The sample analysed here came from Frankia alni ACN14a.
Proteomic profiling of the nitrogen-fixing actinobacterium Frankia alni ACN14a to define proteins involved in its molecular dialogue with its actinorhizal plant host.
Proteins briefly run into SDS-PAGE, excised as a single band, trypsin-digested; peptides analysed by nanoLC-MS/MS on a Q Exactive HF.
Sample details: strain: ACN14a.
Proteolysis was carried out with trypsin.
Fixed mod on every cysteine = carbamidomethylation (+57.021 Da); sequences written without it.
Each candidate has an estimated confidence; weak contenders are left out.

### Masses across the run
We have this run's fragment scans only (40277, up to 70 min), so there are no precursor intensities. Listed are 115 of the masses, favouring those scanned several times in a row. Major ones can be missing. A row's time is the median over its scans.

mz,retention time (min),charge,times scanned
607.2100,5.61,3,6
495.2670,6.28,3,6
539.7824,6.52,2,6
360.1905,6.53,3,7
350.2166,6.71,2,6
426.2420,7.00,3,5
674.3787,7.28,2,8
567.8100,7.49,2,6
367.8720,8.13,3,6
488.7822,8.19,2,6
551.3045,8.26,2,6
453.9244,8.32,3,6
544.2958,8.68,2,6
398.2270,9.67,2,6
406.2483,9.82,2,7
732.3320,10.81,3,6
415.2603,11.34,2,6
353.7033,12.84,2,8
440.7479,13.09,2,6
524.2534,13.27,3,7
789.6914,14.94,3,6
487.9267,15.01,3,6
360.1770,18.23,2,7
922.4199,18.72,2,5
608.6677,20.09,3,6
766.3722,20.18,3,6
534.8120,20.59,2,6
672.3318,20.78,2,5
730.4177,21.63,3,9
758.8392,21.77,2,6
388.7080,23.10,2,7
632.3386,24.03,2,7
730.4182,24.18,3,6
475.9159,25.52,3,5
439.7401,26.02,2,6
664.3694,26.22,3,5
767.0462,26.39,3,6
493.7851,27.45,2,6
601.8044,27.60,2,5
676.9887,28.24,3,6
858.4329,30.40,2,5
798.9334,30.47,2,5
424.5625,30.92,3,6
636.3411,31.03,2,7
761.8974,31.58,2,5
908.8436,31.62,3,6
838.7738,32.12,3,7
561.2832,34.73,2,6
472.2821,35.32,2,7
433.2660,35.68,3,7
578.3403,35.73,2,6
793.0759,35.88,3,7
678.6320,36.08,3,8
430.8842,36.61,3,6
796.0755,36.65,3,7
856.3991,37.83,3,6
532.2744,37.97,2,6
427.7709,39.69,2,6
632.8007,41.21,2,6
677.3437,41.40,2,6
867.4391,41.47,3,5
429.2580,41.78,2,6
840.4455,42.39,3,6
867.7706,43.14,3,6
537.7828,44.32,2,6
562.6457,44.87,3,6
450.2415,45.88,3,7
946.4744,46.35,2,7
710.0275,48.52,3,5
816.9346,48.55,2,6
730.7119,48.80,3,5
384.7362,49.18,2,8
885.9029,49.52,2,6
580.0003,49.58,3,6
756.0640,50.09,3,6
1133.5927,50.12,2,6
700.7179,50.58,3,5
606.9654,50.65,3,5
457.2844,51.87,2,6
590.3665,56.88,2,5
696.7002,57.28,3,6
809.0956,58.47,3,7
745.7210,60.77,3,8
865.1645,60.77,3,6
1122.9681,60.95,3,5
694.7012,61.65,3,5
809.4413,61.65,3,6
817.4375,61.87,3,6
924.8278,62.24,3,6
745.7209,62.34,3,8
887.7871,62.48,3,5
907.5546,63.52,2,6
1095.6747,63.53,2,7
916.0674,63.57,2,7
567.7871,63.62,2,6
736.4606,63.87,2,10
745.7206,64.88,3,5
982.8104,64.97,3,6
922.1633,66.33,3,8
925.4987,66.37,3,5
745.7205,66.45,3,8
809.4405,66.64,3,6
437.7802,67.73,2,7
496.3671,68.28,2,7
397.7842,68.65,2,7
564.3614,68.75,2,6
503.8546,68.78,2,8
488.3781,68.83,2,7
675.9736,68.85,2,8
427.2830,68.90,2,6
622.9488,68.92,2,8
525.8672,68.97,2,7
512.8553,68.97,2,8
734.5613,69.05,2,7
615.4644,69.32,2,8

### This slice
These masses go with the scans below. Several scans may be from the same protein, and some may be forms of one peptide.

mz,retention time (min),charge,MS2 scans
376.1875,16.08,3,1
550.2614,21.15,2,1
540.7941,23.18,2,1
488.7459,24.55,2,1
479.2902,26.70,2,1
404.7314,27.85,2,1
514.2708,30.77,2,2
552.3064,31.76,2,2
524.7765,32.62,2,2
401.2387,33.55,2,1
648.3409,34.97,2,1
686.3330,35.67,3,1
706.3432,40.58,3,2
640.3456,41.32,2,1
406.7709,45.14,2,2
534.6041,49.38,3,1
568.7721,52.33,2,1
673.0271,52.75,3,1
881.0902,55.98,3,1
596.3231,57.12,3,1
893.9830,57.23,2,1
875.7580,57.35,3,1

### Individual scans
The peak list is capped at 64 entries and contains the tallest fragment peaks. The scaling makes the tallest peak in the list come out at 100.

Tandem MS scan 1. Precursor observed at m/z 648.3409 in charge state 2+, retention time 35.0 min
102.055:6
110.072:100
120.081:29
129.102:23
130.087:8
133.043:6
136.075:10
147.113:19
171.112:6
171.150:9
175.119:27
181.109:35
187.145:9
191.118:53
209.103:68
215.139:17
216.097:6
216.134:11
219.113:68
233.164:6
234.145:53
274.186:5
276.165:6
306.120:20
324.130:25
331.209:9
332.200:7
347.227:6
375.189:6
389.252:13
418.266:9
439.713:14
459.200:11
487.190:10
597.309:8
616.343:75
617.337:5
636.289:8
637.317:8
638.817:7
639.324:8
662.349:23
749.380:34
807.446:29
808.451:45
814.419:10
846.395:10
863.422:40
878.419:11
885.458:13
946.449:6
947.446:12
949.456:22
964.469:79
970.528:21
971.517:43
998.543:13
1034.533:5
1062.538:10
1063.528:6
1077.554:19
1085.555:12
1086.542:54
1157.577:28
Fragment assignments:
147.113 → y1
234.145 → y2
347.227 → y3
418.266 → y4
636.289 → b6
749.380 → b7
375.189 → b7++
878.419 → b8
439.713 → b8++
949.456 → b9
1062.538 → b10
129.102 → y1-H2O
130.087 → y1-NH3
216.134 → y2-H2O
814.419 → b8-CH4SO
885.458 → b9-CH4SO
998.543 → b10-CH4SO
616.343 → parent-CH4SO++
102.055 → immonium E
120.081 → immonium F
Putative IDs: {"RM(ox)GFGALEAISK": 0.99}
Protein: Probable acetyl-CoA acetyltransferase (FRAAL3973, Q0RIQ2)

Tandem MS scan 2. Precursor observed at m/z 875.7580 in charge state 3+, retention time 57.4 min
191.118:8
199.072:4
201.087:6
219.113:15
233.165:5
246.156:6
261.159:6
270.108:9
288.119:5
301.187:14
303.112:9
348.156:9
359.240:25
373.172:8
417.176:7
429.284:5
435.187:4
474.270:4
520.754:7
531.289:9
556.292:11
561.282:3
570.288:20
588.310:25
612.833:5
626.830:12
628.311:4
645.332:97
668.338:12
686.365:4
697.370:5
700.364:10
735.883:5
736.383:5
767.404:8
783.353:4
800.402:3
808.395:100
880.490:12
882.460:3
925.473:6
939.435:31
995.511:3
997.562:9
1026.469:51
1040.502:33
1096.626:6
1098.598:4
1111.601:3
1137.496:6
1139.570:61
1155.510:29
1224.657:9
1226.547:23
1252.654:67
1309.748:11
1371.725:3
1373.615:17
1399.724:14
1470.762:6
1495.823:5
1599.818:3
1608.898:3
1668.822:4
Fragment assignments:
246.156 → y2
359.240 → y3
474.270 → y4
531.289 → y5
588.310 → y6
645.332 → y7
808.395 → y8
939.435 → y9
1026.469 → y10
1155.510 → y11
1226.547 → y12
1373.615 → y13
373.172 → b4
697.370 → b7
925.473 → b9
1040.502 → b10
520.754 → b10++
1139.570 → b11
570.288 → b11++
1252.654 → b12
626.830 → b12++
1399.724 → b13
700.364 → b13++
1470.762 → b14
735.883 → b14++
800.402 → b15++
628.311 → y7-NH3
1137.496 → y11-H2O
561.282 → b11-H2O++
1668.822 → b16-H2O
1224.657 → a12
1371.725 → a13
191.118 → internal FA-CO
201.087 → internal AE
219.113 → internal FA
233.165 → internal IF-CO
261.159 → internal IF
270.108 → internal AES-H2O
288.119 → internal AES
348.156 → internal FAE
435.187 → internal FAES
668.338 → internal PARIDD
736.383 → b14++ 13C
Putative IDs: {"SGLDPARIDDVIFAESMYGGGDLAR": 0.99}
Protein: Probable acetyl-CoA acetyltransferase (FRAAL3973, Q0RIQ2)

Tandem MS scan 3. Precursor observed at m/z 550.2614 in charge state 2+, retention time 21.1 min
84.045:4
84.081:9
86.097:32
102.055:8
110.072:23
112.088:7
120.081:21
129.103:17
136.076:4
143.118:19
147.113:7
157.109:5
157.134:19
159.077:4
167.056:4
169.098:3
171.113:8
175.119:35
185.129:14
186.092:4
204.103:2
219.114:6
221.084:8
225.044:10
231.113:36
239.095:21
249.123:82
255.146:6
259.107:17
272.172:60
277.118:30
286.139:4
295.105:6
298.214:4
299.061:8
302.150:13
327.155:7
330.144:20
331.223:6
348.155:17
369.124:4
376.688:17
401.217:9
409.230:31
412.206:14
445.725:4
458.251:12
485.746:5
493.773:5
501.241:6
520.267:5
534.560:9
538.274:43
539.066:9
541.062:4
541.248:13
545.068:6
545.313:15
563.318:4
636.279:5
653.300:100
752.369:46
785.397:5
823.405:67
Fragment assignments:
175.119 → y1
272.172 → y2
409.230 → y3
538.274 → y4
653.300 → y5
327.155 → y5++
752.369 → y6
376.688 → y6++
823.405 → y7
412.206 → y7++
485.746 → y8++
277.118 → b2
348.155 → b3
157.109 → y1-H2O
255.146 → y2-NH3
520.267 → y4-H2O
636.279 → y5-NH3
259.107 → b2-H2O
330.144 → b3-H2O
102.055 → a1
249.123 → a2
143.118 → internal AV-CO
171.113 → internal AV
219.114 → internal FA
286.139 → internal AVD
84.045 → immonium E-H2O
110.072 → immonium H
112.088 → immonium R-NH3
120.081 → immonium F
Putative IDs: {"EFAVDEHPR": 0.99}
Protein: Probable acetyl-CoA acetyltransferase (FRAAL3973, Q0RIQ2)

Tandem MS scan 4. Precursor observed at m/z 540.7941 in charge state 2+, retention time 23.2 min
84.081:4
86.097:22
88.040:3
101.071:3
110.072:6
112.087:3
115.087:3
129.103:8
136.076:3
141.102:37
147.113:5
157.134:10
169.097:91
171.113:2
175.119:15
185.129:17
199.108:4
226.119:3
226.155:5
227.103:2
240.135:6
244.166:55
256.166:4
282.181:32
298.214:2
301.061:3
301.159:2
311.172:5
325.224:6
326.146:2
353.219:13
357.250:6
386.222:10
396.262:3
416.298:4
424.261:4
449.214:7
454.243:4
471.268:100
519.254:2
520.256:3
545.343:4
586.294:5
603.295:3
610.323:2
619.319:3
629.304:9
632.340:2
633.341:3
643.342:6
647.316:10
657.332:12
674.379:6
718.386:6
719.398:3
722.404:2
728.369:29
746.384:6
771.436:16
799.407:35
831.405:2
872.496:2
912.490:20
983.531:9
Fragment assignments:
175.119 → y1
471.268 → y4
586.294 → y5
657.332 → y6
728.369 → y7
799.407 → y8
912.490 → y9
983.531 → y10
169.097 → b2
282.181 → b3
353.219 → b4
610.323 → b7
454.243 → y4-NH3
141.102 → a2
325.224 → a4
157.134 → internal AL-CO
185.129 → internal AL
226.119 → internal PQ
256.166 → internal ALA
86.097 → immonium L/I
88.040 → immonium D
101.071 → immonium Q
112.087 → immonium R-NH3
Putative IDs: {"PALAAADPQAR": 0.90}
Further peaks fit a co-eluting peptide: RYEPTVTPEEIRK/3 at m/z 539.96, with y1 147.113, y3 416.298, b3 449.214, y4 545.343, b5 647.316, y5 674.379, b6 746.384, y6 771.436

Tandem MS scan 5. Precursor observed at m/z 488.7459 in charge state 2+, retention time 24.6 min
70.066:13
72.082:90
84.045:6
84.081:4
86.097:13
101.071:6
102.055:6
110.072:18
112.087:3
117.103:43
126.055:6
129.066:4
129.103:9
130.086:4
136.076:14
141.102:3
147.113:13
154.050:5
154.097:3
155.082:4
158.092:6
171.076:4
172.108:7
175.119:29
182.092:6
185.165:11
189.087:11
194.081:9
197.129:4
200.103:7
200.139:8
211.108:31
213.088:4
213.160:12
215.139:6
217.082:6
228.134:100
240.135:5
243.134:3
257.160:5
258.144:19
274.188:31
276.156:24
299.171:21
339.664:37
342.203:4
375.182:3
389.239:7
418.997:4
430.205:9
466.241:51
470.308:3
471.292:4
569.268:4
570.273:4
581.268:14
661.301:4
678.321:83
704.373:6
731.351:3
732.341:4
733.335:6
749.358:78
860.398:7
Fragment assignments:
175.119 → y1
466.241 → y4
581.268 → y5
678.321 → y6
339.664 → y6++
749.358 → y7
375.182 → y7++
228.134 → b2
299.171 → b3
158.092 → y1-NH3
661.301 → y6-NH3
731.351 → y7-H2O
860.398 → y8-NH3
430.205 → y8-H2O++
211.108 → b2-NH3
200.139 → a2
172.108 → internal QA-CO
200.103 → internal QA
213.088 → internal PD
70.066 → immonium P
72.082 → immonium V
84.045 → immonium Q-NH3
101.071 → immonium Q
112.087 → immonium R-NH3
Putative IDs: {"VQAPDGSFR": 0.99}
Protein: Probable acetyl-CoA acetyltransferase (FRAAL3973, Q0RIQ2)

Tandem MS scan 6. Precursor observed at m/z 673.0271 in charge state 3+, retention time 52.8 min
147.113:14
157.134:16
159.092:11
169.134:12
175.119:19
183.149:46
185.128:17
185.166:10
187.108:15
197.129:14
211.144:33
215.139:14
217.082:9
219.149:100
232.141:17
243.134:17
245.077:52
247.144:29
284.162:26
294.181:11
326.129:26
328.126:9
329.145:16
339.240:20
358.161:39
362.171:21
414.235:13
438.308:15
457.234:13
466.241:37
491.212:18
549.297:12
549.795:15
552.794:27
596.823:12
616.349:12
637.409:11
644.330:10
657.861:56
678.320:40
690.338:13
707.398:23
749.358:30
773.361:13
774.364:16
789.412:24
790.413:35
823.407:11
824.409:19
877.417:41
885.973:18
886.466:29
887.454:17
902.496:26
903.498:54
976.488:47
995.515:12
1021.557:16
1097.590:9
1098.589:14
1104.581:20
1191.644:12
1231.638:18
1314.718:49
Against scan 5, the neutral mass is about 1040.58 Da heavier. The peaks in common include that scan's y1, y4, y6 and y7.
Fragment assignments:
175.119 → y1
466.241 → y4
678.320 → y6
749.358 → y7
877.417 → y8
976.488 → y9
1104.581 → y10
552.794 → y10++
1314.718 → y12
657.861 → y12++
707.398 → y13++
885.973 → y16++
247.144 → b2
362.171 → b3
491.212 → b4
219.149 → a2
339.240 → internal PIK
358.161 → internal DEI
438.308 → internal VPIK
Putative IDs: {"FVDEIVPIKVQAPDGSFR": 0.99}
Protein: Probable acetyl-CoA acetyltransferase (FRAAL3973, Q0RIQ2)

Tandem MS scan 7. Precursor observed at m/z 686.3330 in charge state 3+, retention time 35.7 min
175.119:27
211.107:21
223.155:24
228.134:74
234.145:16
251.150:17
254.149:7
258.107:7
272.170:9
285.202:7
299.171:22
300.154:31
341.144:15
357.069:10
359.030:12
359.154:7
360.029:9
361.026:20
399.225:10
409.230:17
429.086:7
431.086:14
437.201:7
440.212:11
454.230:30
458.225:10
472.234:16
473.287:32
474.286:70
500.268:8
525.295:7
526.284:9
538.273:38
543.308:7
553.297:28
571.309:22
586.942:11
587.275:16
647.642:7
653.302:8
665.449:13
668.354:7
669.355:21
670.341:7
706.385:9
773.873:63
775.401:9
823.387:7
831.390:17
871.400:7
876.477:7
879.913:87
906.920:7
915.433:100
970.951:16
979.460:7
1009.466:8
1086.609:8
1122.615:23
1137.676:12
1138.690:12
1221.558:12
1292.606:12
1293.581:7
Against scan 3, the neutral mass is about 957.47 Da heavier. The peaks in common include that scan's y1, y2, y3, y4 and y5.
Fragment assignments:
175.119 → y1
272.170 → y2
409.230 → y3
538.273 → y4
653.302 → y5
773.873 → y13++
831.390 → y14++
879.913 → y15++
586.942 → y15+++
915.433 → y16++
979.460 → y17++
228.134 → b2
299.171 → b3
871.400 → y15-NH3++
906.920 → y16-NH3++
970.951 → y17-NH3++
211.107 → b2-NH3
341.144 → internal APDG
587.275 → y15+++ 13C
Putative IDs: {"VQAPDGSFREFAVDEHPR": 0.99}
Protein: Probable acetyl-CoA acetyltransferase (FRAAL3973, Q0RIQ2)

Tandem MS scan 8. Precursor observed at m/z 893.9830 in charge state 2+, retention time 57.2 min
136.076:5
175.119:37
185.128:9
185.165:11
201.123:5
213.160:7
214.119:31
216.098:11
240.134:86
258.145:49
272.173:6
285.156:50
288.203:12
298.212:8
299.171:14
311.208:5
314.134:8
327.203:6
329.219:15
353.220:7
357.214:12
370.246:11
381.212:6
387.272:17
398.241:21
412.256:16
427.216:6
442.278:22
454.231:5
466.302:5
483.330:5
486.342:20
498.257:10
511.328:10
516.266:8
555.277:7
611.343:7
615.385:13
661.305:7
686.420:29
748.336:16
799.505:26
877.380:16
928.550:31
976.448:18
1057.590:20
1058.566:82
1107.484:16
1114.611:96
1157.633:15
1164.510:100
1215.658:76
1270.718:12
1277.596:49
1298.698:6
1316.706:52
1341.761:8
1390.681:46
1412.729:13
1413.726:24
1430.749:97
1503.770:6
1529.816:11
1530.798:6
Fragment assignments:
175.119 → y1
288.203 → y2
387.272 → y3
486.342 → y4
615.385 → y5
686.420 → y6
799.505 → y7
928.550 → y8
1057.590 → y9
1114.611 → y10
1215.658 → y11
1316.706 → y12
1430.749 → y13
1529.816 → y14
258.145 → b3
357.214 → b4
370.246 → y3-NH3
1298.698 → y12-H2O
1412.729 → y13-H2O
1413.726 → y13-NH3
240.134 → b3-H2O
454.231 → b5-NH3
555.277 → b6-NH3
329.219 → a4
185.128 → internal LA
185.165 → internal LV-CO
201.123 → internal SL
213.160 → internal LV
214.119 → internal VN
216.098 → internal NT
327.203 → internal LVN
Putative IDs: {"GSLVNTTGEELAEVVLR": 0.99}
Protein: Probable acetyl-CoA acetyltransferase (FRAAL3973, Q0RIQ2)

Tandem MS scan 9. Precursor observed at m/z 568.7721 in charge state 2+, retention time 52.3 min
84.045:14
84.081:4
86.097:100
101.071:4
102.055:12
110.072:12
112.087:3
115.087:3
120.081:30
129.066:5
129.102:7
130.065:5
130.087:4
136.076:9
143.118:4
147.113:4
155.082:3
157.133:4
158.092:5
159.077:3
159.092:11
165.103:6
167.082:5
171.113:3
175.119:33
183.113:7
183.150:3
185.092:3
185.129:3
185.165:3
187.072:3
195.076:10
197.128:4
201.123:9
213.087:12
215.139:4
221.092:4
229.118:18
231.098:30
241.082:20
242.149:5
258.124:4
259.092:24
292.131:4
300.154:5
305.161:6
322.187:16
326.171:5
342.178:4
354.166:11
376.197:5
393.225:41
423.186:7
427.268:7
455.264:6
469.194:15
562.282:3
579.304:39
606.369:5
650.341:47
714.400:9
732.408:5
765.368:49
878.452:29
Fragment assignments:
175.119 → y1
322.187 → y2
393.225 → y3
579.304 → y4
650.341 → y5
765.368 → y6
878.452 → y7
259.092 → b2
158.092 → y1-NH3
305.161 → y2-NH3
376.197 → y3-NH3
562.282 → y4-NH3
241.082 → b2-H2O
354.166 → b3-H2O
469.194 → b4-H2O
102.055 → a1
231.098 → a2
159.077 → internal DA-CO
187.072 → internal DA
201.123 → internal LD-CO
229.118 → internal LD
258.124 → internal AW
300.154 → internal LDA
84.045 → immonium E-H2O
86.097 → immonium L/I
112.087 → immonium R-NH3
120.081 → immonium F
159.092 → immonium W
Putative IDs: {"EELDAWAFR": 0.99}
Protein: Probable acetyl-CoA acetyltransferase (FRAAL3973, Q0RIQ2)

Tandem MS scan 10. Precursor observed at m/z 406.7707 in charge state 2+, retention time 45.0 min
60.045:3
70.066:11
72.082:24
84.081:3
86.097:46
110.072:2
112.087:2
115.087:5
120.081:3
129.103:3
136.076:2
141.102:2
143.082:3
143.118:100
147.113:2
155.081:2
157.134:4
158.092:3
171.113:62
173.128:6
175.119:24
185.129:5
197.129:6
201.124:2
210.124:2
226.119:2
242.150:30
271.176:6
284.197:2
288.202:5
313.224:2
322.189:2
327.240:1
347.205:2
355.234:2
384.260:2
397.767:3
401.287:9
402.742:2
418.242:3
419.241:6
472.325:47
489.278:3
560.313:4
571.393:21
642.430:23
Fragment assignments:
175.119 → y1
288.202 → y2
401.287 → y3
472.325 → y4
571.393 → y5
642.430 → y6
171.113 → b2
242.150 → b3
158.092 → y1-NH3
271.176 → y2-NH3
384.260 → y3-NH3
143.118 → a2
397.767 → parent-H2O++
157.134 → internal LA-CO
185.129 → internal LA
284.197 → internal LAV
355.234 → internal LAVA
72.082 → immonium V
86.097 → immonium L/I
112.087 → immonium R-NH3
Putative IDs: {"GLAVAILR": 0.99}
Protein: Flavin-dependent thymidylate synthase (thyX, Q0RDU1)

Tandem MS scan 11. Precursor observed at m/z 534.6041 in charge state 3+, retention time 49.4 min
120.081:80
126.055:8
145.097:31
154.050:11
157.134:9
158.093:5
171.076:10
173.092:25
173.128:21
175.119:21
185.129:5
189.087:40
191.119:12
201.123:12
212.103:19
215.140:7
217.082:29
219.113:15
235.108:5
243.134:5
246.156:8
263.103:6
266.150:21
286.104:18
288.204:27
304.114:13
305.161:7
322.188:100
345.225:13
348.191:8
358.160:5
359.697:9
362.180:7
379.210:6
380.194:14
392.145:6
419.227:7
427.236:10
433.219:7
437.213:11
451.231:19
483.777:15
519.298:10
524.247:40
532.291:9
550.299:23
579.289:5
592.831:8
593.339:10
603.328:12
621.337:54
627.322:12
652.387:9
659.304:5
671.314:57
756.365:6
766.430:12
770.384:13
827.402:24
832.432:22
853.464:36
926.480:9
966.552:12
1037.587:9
Fragment assignments:
175.119 → y1
322.188 → y2
437.213 → y3
219.113 → y3++
524.247 → y4
671.314 → y5
770.384 → y6
243.134 → b2
380.194 → b3
451.231 → b4
550.299 → b5
621.337 → b6
359.697 → b7++
832.432 → b8
158.093 → y1-NH3
305.161 → y2-NH3
362.180 → b3-H2O
433.219 → b4-H2O
532.291 → b5-H2O
603.328 → b6-H2O
215.140 → a2
593.339 → a6
212.103 → internal PN
235.108 → internal FS
263.103 → internal DF
379.210 → internal HAVA
120.081 → immonium F
Putative IDs: {"ELHAVAPNVFSDFR": 0.90}
Protein: Flavin-dependent thymidylate synthase (thyX, Q0RDU1)
Further peaks fit a co-eluting peptide: SESLFALSNGHIGLR/3 at m/z 534.29, with b2 217.082, y2 288.204, b3 304.114, y3 345.225, y6 652.387, y7 766.430, y8 853.464, y9 966.552, y10 1037.587

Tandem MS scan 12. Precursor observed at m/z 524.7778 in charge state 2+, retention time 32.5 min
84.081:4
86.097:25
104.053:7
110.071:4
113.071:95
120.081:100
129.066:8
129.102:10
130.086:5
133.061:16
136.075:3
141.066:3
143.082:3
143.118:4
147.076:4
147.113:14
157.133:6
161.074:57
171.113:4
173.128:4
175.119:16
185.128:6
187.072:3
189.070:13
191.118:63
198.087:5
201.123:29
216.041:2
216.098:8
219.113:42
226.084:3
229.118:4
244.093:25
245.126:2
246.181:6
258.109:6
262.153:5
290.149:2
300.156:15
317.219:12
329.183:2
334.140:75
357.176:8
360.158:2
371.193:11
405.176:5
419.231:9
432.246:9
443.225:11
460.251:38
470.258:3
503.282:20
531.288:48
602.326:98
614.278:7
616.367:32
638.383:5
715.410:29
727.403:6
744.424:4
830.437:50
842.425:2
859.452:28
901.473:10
Fragment assignments:
175.119 → y1
262.153 → y2
460.251 → y4
531.288 → y5
602.326 → y6
715.410 → y7
830.437 → y8
901.473 → y9
219.113 → b2
334.140 → b3
245.126 → y2-NH3
443.225 → y4-NH3
191.118 → a2
143.082 → internal AA
157.133 → internal IA-CO
185.128 → internal IA
187.072 → internal AD
201.123 → internal DI-CO
229.118 → internal DI
300.156 → internal ADI
357.176 → internal APTS
371.193 → internal ADIA
86.097 → immonium L/I
120.081 → immonium F
Putative IDs: {"FADIAAPTSR": 0.90}
Protein: Flavin-dependent thymidylate synthase (thyX, Q0RDU1)
Further peaks fit a co-eluting peptide: GMNQLADAVK/2 at m/z 523.77, with y1 147.113, b2 189.070, y2 246.181, y3 317.219, y4 432.246, y5 503.282, y6 616.367, y7 744.424

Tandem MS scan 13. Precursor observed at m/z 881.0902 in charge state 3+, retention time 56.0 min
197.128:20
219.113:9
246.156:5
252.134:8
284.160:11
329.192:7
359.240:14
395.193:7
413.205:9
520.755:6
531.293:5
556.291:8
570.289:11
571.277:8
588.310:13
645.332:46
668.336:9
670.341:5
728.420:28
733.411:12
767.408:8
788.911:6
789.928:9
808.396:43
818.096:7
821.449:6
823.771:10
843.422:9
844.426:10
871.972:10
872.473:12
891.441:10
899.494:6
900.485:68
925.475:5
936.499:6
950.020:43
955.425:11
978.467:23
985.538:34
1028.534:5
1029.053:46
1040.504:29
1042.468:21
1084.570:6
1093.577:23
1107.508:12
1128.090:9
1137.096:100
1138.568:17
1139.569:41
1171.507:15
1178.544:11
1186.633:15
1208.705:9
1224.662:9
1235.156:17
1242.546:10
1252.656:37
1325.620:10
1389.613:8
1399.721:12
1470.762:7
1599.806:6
Relative to scan 2, the neutral mass is about 16.00 Da heavier. Recurring here: that scan's b13, b14, y2, y3, y5, y6, y7 and y8. Shifted by that mass: that scan's y9 to 955.425, y10 to 1042.468, y11 to 1171.507, y12 to 1242.546, y13 to 1389.613.
Fragment assignments:
246.156 → y2
359.240 → y3
531.293 → y5
588.310 → y6
645.332 → y7
808.396 → y8
955.425 → y9
1042.468 → y10
1171.507 → y11
1242.546 → y12
1389.613 → y13
925.475 → b9
1040.504 → b10
520.755 → b10++
1139.569 → b11
570.289 → b11++
1252.656 → b12
1399.721 → b13
1470.762 → b14
1599.806 → b15
978.467 → y10-CH4SO
1107.508 → y11-CH4SO
1178.544 → y12-CH4SO
1325.620 → y13-CH4SO
1224.662 → a12
668.336 → internal PARIDD
Putative IDs: {"SGLDPARIDDVIFAESM(ox)YGGGDLAR": 0.99}
Protein: Probable acetyl-CoA acetyltransferase (FRAAL3973, Q0RIQ2)

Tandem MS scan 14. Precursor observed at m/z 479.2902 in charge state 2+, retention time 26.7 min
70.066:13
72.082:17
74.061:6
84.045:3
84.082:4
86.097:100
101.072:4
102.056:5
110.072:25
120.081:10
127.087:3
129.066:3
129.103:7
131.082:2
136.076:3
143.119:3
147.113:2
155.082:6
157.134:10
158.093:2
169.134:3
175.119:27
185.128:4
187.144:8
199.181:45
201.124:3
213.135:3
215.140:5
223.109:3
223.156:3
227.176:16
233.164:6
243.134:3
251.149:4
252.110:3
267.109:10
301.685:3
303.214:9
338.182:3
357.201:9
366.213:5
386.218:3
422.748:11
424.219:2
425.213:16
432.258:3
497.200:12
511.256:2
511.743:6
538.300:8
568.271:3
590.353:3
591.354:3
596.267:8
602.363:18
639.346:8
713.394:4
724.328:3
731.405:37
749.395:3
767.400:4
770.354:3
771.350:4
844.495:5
Fragment assignments:
175.119 → y1
303.214 → y2
432.258 → y3
602.363 → y5
301.685 → y5++
731.405 → y6
844.495 → y7
422.748 → y7++
227.176 → b2
158.093 → y1-NH3
713.394 → y6-H2O
357.201 → y6-H2O++
199.181 → a2
215.140 → internal LE-CO
243.134 → internal LE
84.045 → immonium E-H2O
84.082 → immonium K-NH3
86.097 → immonium L/I
102.056 → immonium E
Putative IDs: {"LLEGLEKR": 0.99}
Protein: Flavin-dependent thymidylate synthase (thyX, Q0RDU1)

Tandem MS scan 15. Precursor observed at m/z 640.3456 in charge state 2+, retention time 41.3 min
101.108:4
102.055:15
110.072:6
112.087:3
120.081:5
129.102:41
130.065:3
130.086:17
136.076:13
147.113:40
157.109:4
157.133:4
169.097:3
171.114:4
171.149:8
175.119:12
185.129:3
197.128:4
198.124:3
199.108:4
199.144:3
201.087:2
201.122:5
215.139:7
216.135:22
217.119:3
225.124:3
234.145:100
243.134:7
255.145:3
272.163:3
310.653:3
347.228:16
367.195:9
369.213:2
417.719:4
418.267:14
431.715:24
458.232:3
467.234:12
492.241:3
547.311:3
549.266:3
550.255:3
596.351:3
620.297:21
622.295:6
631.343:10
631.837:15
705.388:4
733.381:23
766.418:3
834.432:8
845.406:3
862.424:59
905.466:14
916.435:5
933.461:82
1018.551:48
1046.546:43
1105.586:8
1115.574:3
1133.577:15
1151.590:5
Relative to scan 1, the neutral mass is about 15.99 Da lighter. Recurring here: that scan's y1, y2, y3 and y4. Shifted by that mass, divided by the ion's charge: scan 1's b6 to 620.297, b7 to 733.381, b7++ to 367.195, b8 to 862.424, b8++ to 431.715.
Fragment assignments:
147.113 → y1
234.145 → y2
347.228 → y3
418.267 → y4
547.311 → y5
492.241 → b4
549.266 → b5
620.297 → b6
310.653 → b6++
733.381 → b7
367.195 → b7++
862.424 → b8
431.715 → b8++
933.461 → b9
467.234 → b9++
1046.546 → b10
1133.577 → b11
129.102 → y1-H2O
130.086 → y1-NH3
216.135 → y2-H2O
217.119 → y2-NH3
916.435 → b9-NH3
458.232 → b9-H2O++
1115.574 → b11-H2O
705.388 → a7
834.432 → a8
905.466 → a9
1018.551 → a10
1105.586 → a11
631.343 → parent-H2O++
631.837 → parent-NH3++
157.133 → internal AL-CO
185.129 → internal AL
201.087 → internal EA
201.122 → internal IS
215.139 → internal LE-CO
225.124 → internal LE-H2O
243.134 → internal LE
272.163 → internal AIS
101.108 → immonium K
102.055 → immonium E
112.087 → immonium R-NH3
120.081 → immonium F
Putative IDs: {"RMGFGALEAISK": 0.99}
Protein: Probable acetyl-CoA acetyltransferase (FRAAL3973, Q0RIQ2)

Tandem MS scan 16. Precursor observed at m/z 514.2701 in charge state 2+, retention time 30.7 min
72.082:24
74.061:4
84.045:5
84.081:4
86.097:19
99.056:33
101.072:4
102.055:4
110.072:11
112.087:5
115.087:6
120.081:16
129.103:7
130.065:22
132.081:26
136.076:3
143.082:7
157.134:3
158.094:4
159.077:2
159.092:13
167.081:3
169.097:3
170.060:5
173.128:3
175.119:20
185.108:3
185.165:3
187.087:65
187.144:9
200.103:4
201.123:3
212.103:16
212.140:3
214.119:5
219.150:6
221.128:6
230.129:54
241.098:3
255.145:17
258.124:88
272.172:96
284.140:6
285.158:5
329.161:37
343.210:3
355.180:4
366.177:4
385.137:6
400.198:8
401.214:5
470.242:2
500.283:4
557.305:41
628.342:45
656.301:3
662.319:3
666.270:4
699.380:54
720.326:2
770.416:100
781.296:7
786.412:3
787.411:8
Fragment assignments:
175.119 → y1
272.172 → y2
401.214 → y3
500.283 → y4
557.305 → y5
628.342 → y6
699.380 → y7
770.416 → y8
258.124 → b2
329.161 → b3
400.198 → b4
158.094 → y1-NH3
255.145 → y2-NH3
470.242 → y9-NH3++
230.129 → a2
115.087 → internal AA-CO
143.082 → internal AA
200.103 → internal AAG
214.119 → internal AAA
72.082 → immonium V
84.045 → immonium E-H2O
102.055 → immonium E
112.087 → immonium R-NH3
159.092 → immonium W
Putative IDs: {"AWAAAGVEPR": 0.99}
Protein: Probable acetyl-CoA acetyltransferase (FRAAL3973, Q0RIQ2)

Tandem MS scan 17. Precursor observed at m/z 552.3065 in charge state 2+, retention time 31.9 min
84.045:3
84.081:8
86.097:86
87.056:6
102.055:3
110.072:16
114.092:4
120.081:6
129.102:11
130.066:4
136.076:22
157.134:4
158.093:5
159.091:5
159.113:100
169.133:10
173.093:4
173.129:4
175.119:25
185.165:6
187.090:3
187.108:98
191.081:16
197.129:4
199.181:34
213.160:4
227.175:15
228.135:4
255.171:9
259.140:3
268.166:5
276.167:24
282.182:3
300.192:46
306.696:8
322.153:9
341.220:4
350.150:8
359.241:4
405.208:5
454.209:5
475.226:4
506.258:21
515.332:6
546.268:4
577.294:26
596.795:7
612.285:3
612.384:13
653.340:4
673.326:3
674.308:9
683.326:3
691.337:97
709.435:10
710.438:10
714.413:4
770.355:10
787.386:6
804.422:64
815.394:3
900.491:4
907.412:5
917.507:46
Fragment assignments:
175.119 → y1
276.167 → y2
405.208 → y3
506.258 → y4
577.294 → y5
691.337 → y6
804.422 → y7
917.507 → y8
187.108 → b2
300.192 → b3
158.093 → y1-NH3
259.140 → y2-NH3
673.326 → y6-H2O
674.308 → y6-NH3
282.182 → b3-H2O
159.113 → a2
173.093 → internal AT
185.165 → internal VL-CO
199.181 → internal LL-CO
213.160 → internal VL
227.175 → internal LL
228.135 → internal LN
341.220 → internal LLN
84.045 → immonium E-H2O
86.097 → immonium L/I
87.056 → immonium N
102.055 → immonium E
Putative IDs: {"SVLLNATETR": 0.99}
Protein: Flavin-dependent thymidylate synthase (thyX, Q0RDU1)

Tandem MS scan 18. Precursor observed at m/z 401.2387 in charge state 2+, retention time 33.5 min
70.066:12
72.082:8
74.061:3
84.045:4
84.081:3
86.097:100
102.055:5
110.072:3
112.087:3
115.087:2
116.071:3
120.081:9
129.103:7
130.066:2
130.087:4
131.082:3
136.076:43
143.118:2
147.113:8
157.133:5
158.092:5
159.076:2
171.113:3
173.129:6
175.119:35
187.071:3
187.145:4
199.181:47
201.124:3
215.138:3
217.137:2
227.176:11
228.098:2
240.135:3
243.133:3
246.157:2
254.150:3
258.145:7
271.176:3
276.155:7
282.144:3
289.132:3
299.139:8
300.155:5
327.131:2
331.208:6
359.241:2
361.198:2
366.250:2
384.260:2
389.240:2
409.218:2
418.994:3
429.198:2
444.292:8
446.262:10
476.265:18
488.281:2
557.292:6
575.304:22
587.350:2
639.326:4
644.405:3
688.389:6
Compared with scan 14, the neutral mass is about 156.10 Da lighter. Recurring here: that scan's b2. Moved by the same mass: scan 14's y2 to 147.113 (y1 here), y3 to 276.155 (y2 here), y5 to 446.262 (y4 here), y6 to 575.304 (y5 here), y7 to 688.389 (y6 here).
Fragment assignments:
147.113 → y1
276.155 → y2
389.240 → y3
446.262 → y4
575.304 → y5
688.389 → y6
227.176 → b2
129.103 → y1-H2O
130.087 → y1-NH3
258.145 → y2-H2O
557.292 → y5-H2O
199.181 → a2
143.118 → internal GL-CO
159.076 → internal EG-CO
171.113 → internal GL
187.071 → internal EG
215.138 → internal LE-CO
243.133 → internal LE
282.144 → internal LEG-H2O
300.155 → internal LEG
429.198 → internal EGLE
84.045 → immonium E-H2O
84.081 → immonium K-NH3
86.097 → immonium L/I
102.055 → immonium E
Putative IDs: {"LLEGLEK": 0.99}
Protein: Flavin-dependent thymidylate synthase (thyX, Q0RDU1)

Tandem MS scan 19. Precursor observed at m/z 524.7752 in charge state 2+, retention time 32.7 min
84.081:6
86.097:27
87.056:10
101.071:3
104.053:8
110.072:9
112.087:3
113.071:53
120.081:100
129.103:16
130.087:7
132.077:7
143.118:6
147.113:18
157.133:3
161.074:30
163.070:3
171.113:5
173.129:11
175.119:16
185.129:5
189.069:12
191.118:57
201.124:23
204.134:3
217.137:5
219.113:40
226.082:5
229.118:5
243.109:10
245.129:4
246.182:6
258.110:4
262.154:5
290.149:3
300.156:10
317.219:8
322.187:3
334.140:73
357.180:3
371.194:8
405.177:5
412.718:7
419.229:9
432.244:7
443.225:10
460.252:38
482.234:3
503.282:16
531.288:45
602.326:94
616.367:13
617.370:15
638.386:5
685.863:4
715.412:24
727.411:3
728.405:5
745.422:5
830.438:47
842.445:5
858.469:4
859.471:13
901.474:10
The same precursor as scan 12 and at about the same time. Recurring here: scan 12's y1, y2, y4, y5, y6, y7, y8 and y9.
Fragment assignments:
175.119 → y1
262.154 → y2
460.252 → y4
531.288 → y5
602.326 → y6
715.412 → y7
830.438 → y8
901.474 → y9
219.113 → b2
334.140 → b3
443.225 → y4-NH3
191.118 → a2
157.133 → internal IA-CO
185.129 → internal IA
201.124 → internal DI-CO
229.118 → internal DI
300.156 → internal ADI
357.180 → internal APTS
371.194 → internal ADIA
86.097 → immonium L/I
112.087 → immonium R-NH3
120.081 → immonium F
Putative IDs: {"FADIAAPTSR": 0.99}
Protein: Flavin-dependent thymidylate synthase (thyX, Q0RDU1)
Further peaks fit a co-eluting peptide: GMNQLADAVK/2 at m/z 523.77, with y1 147.113, b2 189.069, y2 246.182, y3 317.219, y4 432.244, y5 503.282, y6 616.367, y8 858.469

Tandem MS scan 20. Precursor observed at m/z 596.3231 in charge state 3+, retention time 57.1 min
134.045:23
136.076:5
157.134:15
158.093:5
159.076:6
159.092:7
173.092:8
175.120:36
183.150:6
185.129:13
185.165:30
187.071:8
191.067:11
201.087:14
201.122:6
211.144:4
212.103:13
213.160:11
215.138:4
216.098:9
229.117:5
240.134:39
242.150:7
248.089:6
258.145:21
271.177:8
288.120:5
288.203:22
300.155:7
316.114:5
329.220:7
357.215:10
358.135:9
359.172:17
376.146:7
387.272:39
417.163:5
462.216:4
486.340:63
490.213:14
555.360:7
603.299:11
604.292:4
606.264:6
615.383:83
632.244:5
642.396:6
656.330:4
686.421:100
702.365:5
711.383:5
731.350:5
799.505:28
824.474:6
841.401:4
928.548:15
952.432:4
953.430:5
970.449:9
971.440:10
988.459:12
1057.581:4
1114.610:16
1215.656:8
Same neutral mass as scan 8, in a different charge state and at about the same time. Shared peaks include scan 8's y4, y5, y6, y7, y8, y9, y10 and y11.
Fragment assignments:
175.120 → y1
288.203 → y2
387.272 → y3
486.340 → y4
615.383 → y5
686.421 → y6
799.505 → y7
928.548 → y8
1057.581 → y9
1114.610 → y10
1215.656 → y11
258.145 → b3
357.215 → b4
988.459 → b10
158.093 → y1-NH3
271.177 → y2-NH3
240.134 → b3-H2O
656.330 → b7-NH3
841.401 → b9-H2O
970.449 → b10-H2O
971.440 → b10-NH3
329.220 → a4
157.134 → internal LA-CO
159.076 → internal TG
173.092 → internal AE-CO
185.129 → internal LA
185.165 → internal LV-CO
187.071 → internal GE
201.087 → internal AE
201.122 → internal SL
213.160 → internal LV
216.098 → internal NT
229.117 → internal EV
288.120 → internal TGE
300.155 → internal AEV
316.114 → internal GEE
417.163 → internal TGEE
Putative IDs: {"GSLVNTTGEELAEVVLR": 0.99}
Protein: Probable acetyl-CoA acetyltransferase (FRAAL3973, Q0RIQ2)

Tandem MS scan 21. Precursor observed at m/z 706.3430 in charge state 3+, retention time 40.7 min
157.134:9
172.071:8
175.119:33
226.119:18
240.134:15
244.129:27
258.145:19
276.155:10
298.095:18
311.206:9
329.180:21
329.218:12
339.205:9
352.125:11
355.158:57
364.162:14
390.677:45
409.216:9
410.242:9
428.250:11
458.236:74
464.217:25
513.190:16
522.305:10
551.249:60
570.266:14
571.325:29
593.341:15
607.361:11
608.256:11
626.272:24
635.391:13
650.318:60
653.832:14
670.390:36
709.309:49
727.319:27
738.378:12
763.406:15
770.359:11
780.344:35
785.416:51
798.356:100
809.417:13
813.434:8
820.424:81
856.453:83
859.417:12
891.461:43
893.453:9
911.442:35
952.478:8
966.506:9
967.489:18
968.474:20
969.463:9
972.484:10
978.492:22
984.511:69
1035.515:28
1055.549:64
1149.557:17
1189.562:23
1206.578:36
Fragment assignments:
276.155 → y2
464.217 → y4
551.249 → y5
650.318 → y6
763.406 → y7
820.424 → y8
891.461 → y9
978.492 → y10
1035.515 → y11
1149.557 → y12
1206.578 → y13
298.095 → b2
513.190 → b5
626.272 → b6
727.319 → b7
364.162 → b7++
798.356 → b8
911.442 → b9
570.266 → b12++
258.145 → y2-H2O
1189.562 → y13-NH3
608.256 → b6-H2O
709.309 → b7-H2O
355.158 → b7-H2O++
780.344 → b8-H2O
390.677 → b8-H2O++
770.359 → a8
172.071 → internal GN
226.119 → internal VSG-H2O
244.129 → internal VSG
329.180 → internal AGSL
Putative IDs: {"HCAGSLTAIGNGSAGIVSGMEK": 0.99}
Protein: Probable acetyl-CoA acetyltransferase (FRAAL3973, Q0RIQ2)

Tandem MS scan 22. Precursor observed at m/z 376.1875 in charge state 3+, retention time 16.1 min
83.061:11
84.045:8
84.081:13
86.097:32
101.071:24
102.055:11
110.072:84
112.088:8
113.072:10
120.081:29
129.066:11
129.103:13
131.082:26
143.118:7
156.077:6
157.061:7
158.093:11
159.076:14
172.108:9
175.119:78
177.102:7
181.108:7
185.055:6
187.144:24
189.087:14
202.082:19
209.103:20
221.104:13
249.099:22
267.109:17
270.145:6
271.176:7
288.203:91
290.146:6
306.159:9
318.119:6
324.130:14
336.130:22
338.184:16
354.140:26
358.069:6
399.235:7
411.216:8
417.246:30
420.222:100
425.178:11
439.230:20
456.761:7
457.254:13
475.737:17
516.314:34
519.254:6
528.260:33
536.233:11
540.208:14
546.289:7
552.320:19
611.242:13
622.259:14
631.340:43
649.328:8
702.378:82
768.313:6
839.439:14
Fragment assignments:
175.119 → y1
288.203 → y2
417.246 → y3
516.314 → y4
631.340 → y5
702.378 → y6
839.439 → y7
420.222 → y7++
528.260 → y9++
159.076 → b2
425.178 → b4
611.242 → b6
158.093 → y1-NH3
271.176 → y2-NH3
399.235 → y3-H2O
411.216 → y7-H2O++
475.737 → y8-H2O++
519.254 → y9-H2O++
131.082 → a2
181.108 → internal HA-CO
209.103 → internal HA
249.099 → internal EH-H2O
267.109 → internal EH
324.130 → internal HAD
336.130 → internal SEH-H2O
354.140 → internal SEH
84.045 → immonium E-H2O
86.097 → immonium L/I
102.055 → immonium E
110.072 → immonium H
112.088 → immonium R-NH3
Putative IDs: {"ASEHADVEIR": 0.99}
Protein: Flavin-dependent thymidylate synthase (thyX, Q0RDU1)

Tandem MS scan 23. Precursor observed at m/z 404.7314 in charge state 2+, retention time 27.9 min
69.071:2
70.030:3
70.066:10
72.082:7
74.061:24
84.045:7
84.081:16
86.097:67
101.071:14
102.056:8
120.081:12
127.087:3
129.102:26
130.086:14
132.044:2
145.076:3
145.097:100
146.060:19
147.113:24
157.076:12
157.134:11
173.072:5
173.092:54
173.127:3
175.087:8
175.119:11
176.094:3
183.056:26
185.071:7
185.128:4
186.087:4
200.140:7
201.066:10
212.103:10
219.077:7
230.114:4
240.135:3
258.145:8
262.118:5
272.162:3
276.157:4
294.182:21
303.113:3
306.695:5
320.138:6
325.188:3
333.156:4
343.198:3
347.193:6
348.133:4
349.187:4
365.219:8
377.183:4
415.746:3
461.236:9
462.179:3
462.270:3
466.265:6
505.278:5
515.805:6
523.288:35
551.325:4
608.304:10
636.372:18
Fragment assignments:
147.113 → y1
294.182 → y2
365.219 → y3
466.265 → y4
523.288 → y5
636.372 → y6
173.092 → b2
343.198 → b4
129.102 → y1-H2O
130.086 → y1-NH3
505.278 → y5-H2O
325.188 → b4-H2O
74.061 → a1
145.097 → a2
157.134 → internal AI-CO
185.128 → internal AI
212.103 → internal GTA-H2O
230.114 → internal GTA
272.162 → internal IGT
377.183 → internal GTAF
84.081 → immonium K-NH3
86.097 → immonium L/I
120.081 → immonium F
Putative IDs: {"TAIGTAFK": 0.99}
Protein: Probable acetyl-CoA acetyltransferase (FRAAL3973, Q0RIQ2)

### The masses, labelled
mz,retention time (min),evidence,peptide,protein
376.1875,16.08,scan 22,ASEHADVEIR,thyX
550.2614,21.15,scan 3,EFAVDEHPR,Probable acetyl-CoA acetyltransferase (Q0RIQ2)
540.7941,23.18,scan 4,PALAAADPQAR,-
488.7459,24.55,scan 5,VQAPDGSFR,Probable acetyl-CoA acetyltransferase (Q0RIQ2)
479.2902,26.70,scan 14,LLEGLEKR,thyX
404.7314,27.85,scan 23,TAIGTAFK,Probable acetyl-CoA acetyltransferase (Q0RIQ2)
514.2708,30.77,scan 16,AWAAAGVEPR,Probable acetyl-CoA acetyltransferase (Q0RIQ2)
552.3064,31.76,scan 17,SVLLNATETR,thyX
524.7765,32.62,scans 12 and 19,FADIAAPTSR,thyX
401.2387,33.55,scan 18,LLEGLEK,thyX
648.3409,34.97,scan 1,RM(ox)GFGALEAISK,Probable acetyl-CoA acetyltransferase (Q0RIQ2)
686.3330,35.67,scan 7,VQAPDGSFREFAVDEHPR,Probable acetyl-CoA acetyltransferase (Q0RIQ2)
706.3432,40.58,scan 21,HCAGSLTAIGNGSAGIVSGMEK,Probable acetyl-CoA acetyltransferase (Q0RIQ2)
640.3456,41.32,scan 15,RMGFGALEAISK,Probable acetyl-CoA acetyltransferase (Q0RIQ2)
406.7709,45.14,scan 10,GLAVAILR,thyX
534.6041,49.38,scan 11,ELHAVAPNVFSDFR,thyX
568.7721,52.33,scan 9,EELDAWAFR,Probable acetyl-CoA acetyltransferase (Q0RIQ2)
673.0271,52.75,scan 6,FVDEIVPIKVQAPDGSFR,Probable acetyl-CoA acetyltransferase (Q0RIQ2)
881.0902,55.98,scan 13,SGLDPARIDDVIFAESM(ox)YGGGDLAR,Probable acetyl-CoA acetyltransferase (Q0RIQ2)
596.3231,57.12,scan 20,GSLVNTTGEELAEVVLR,Probable acetyl-CoA acetyltransferase (Q0RIQ2)
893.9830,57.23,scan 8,GSLVNTTGEELAEVVLR,Probable acetyl-CoA acetyltransferase (Q0RIQ2)
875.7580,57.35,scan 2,SGLDPARIDDVIFAESMYGGGDLAR,Probable acetyl-CoA acetyltransferase (Q0RIQ2)

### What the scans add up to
- Scans 1, 2, 3, 5, 6, 7, 8, 9, 13, 15, 16, 20, 21 and 23: 11 peptides of Probable acetyl-CoA acetyltransferase (FRAAL3973, Q0RIQ2). These scans cover residues 12-36, 42-66, 85-106, 169-177, 191-217 and 276-297 of its 390 residues.
- Scans 10, 11, 12, 14, 17, 18, 19 and 22: 7 peptides of Flavin-dependent thymidylate synthase (thyX, Q0RDU1). These scans cover residues 153-170, 180-189 and 207-238 of its 257 residues.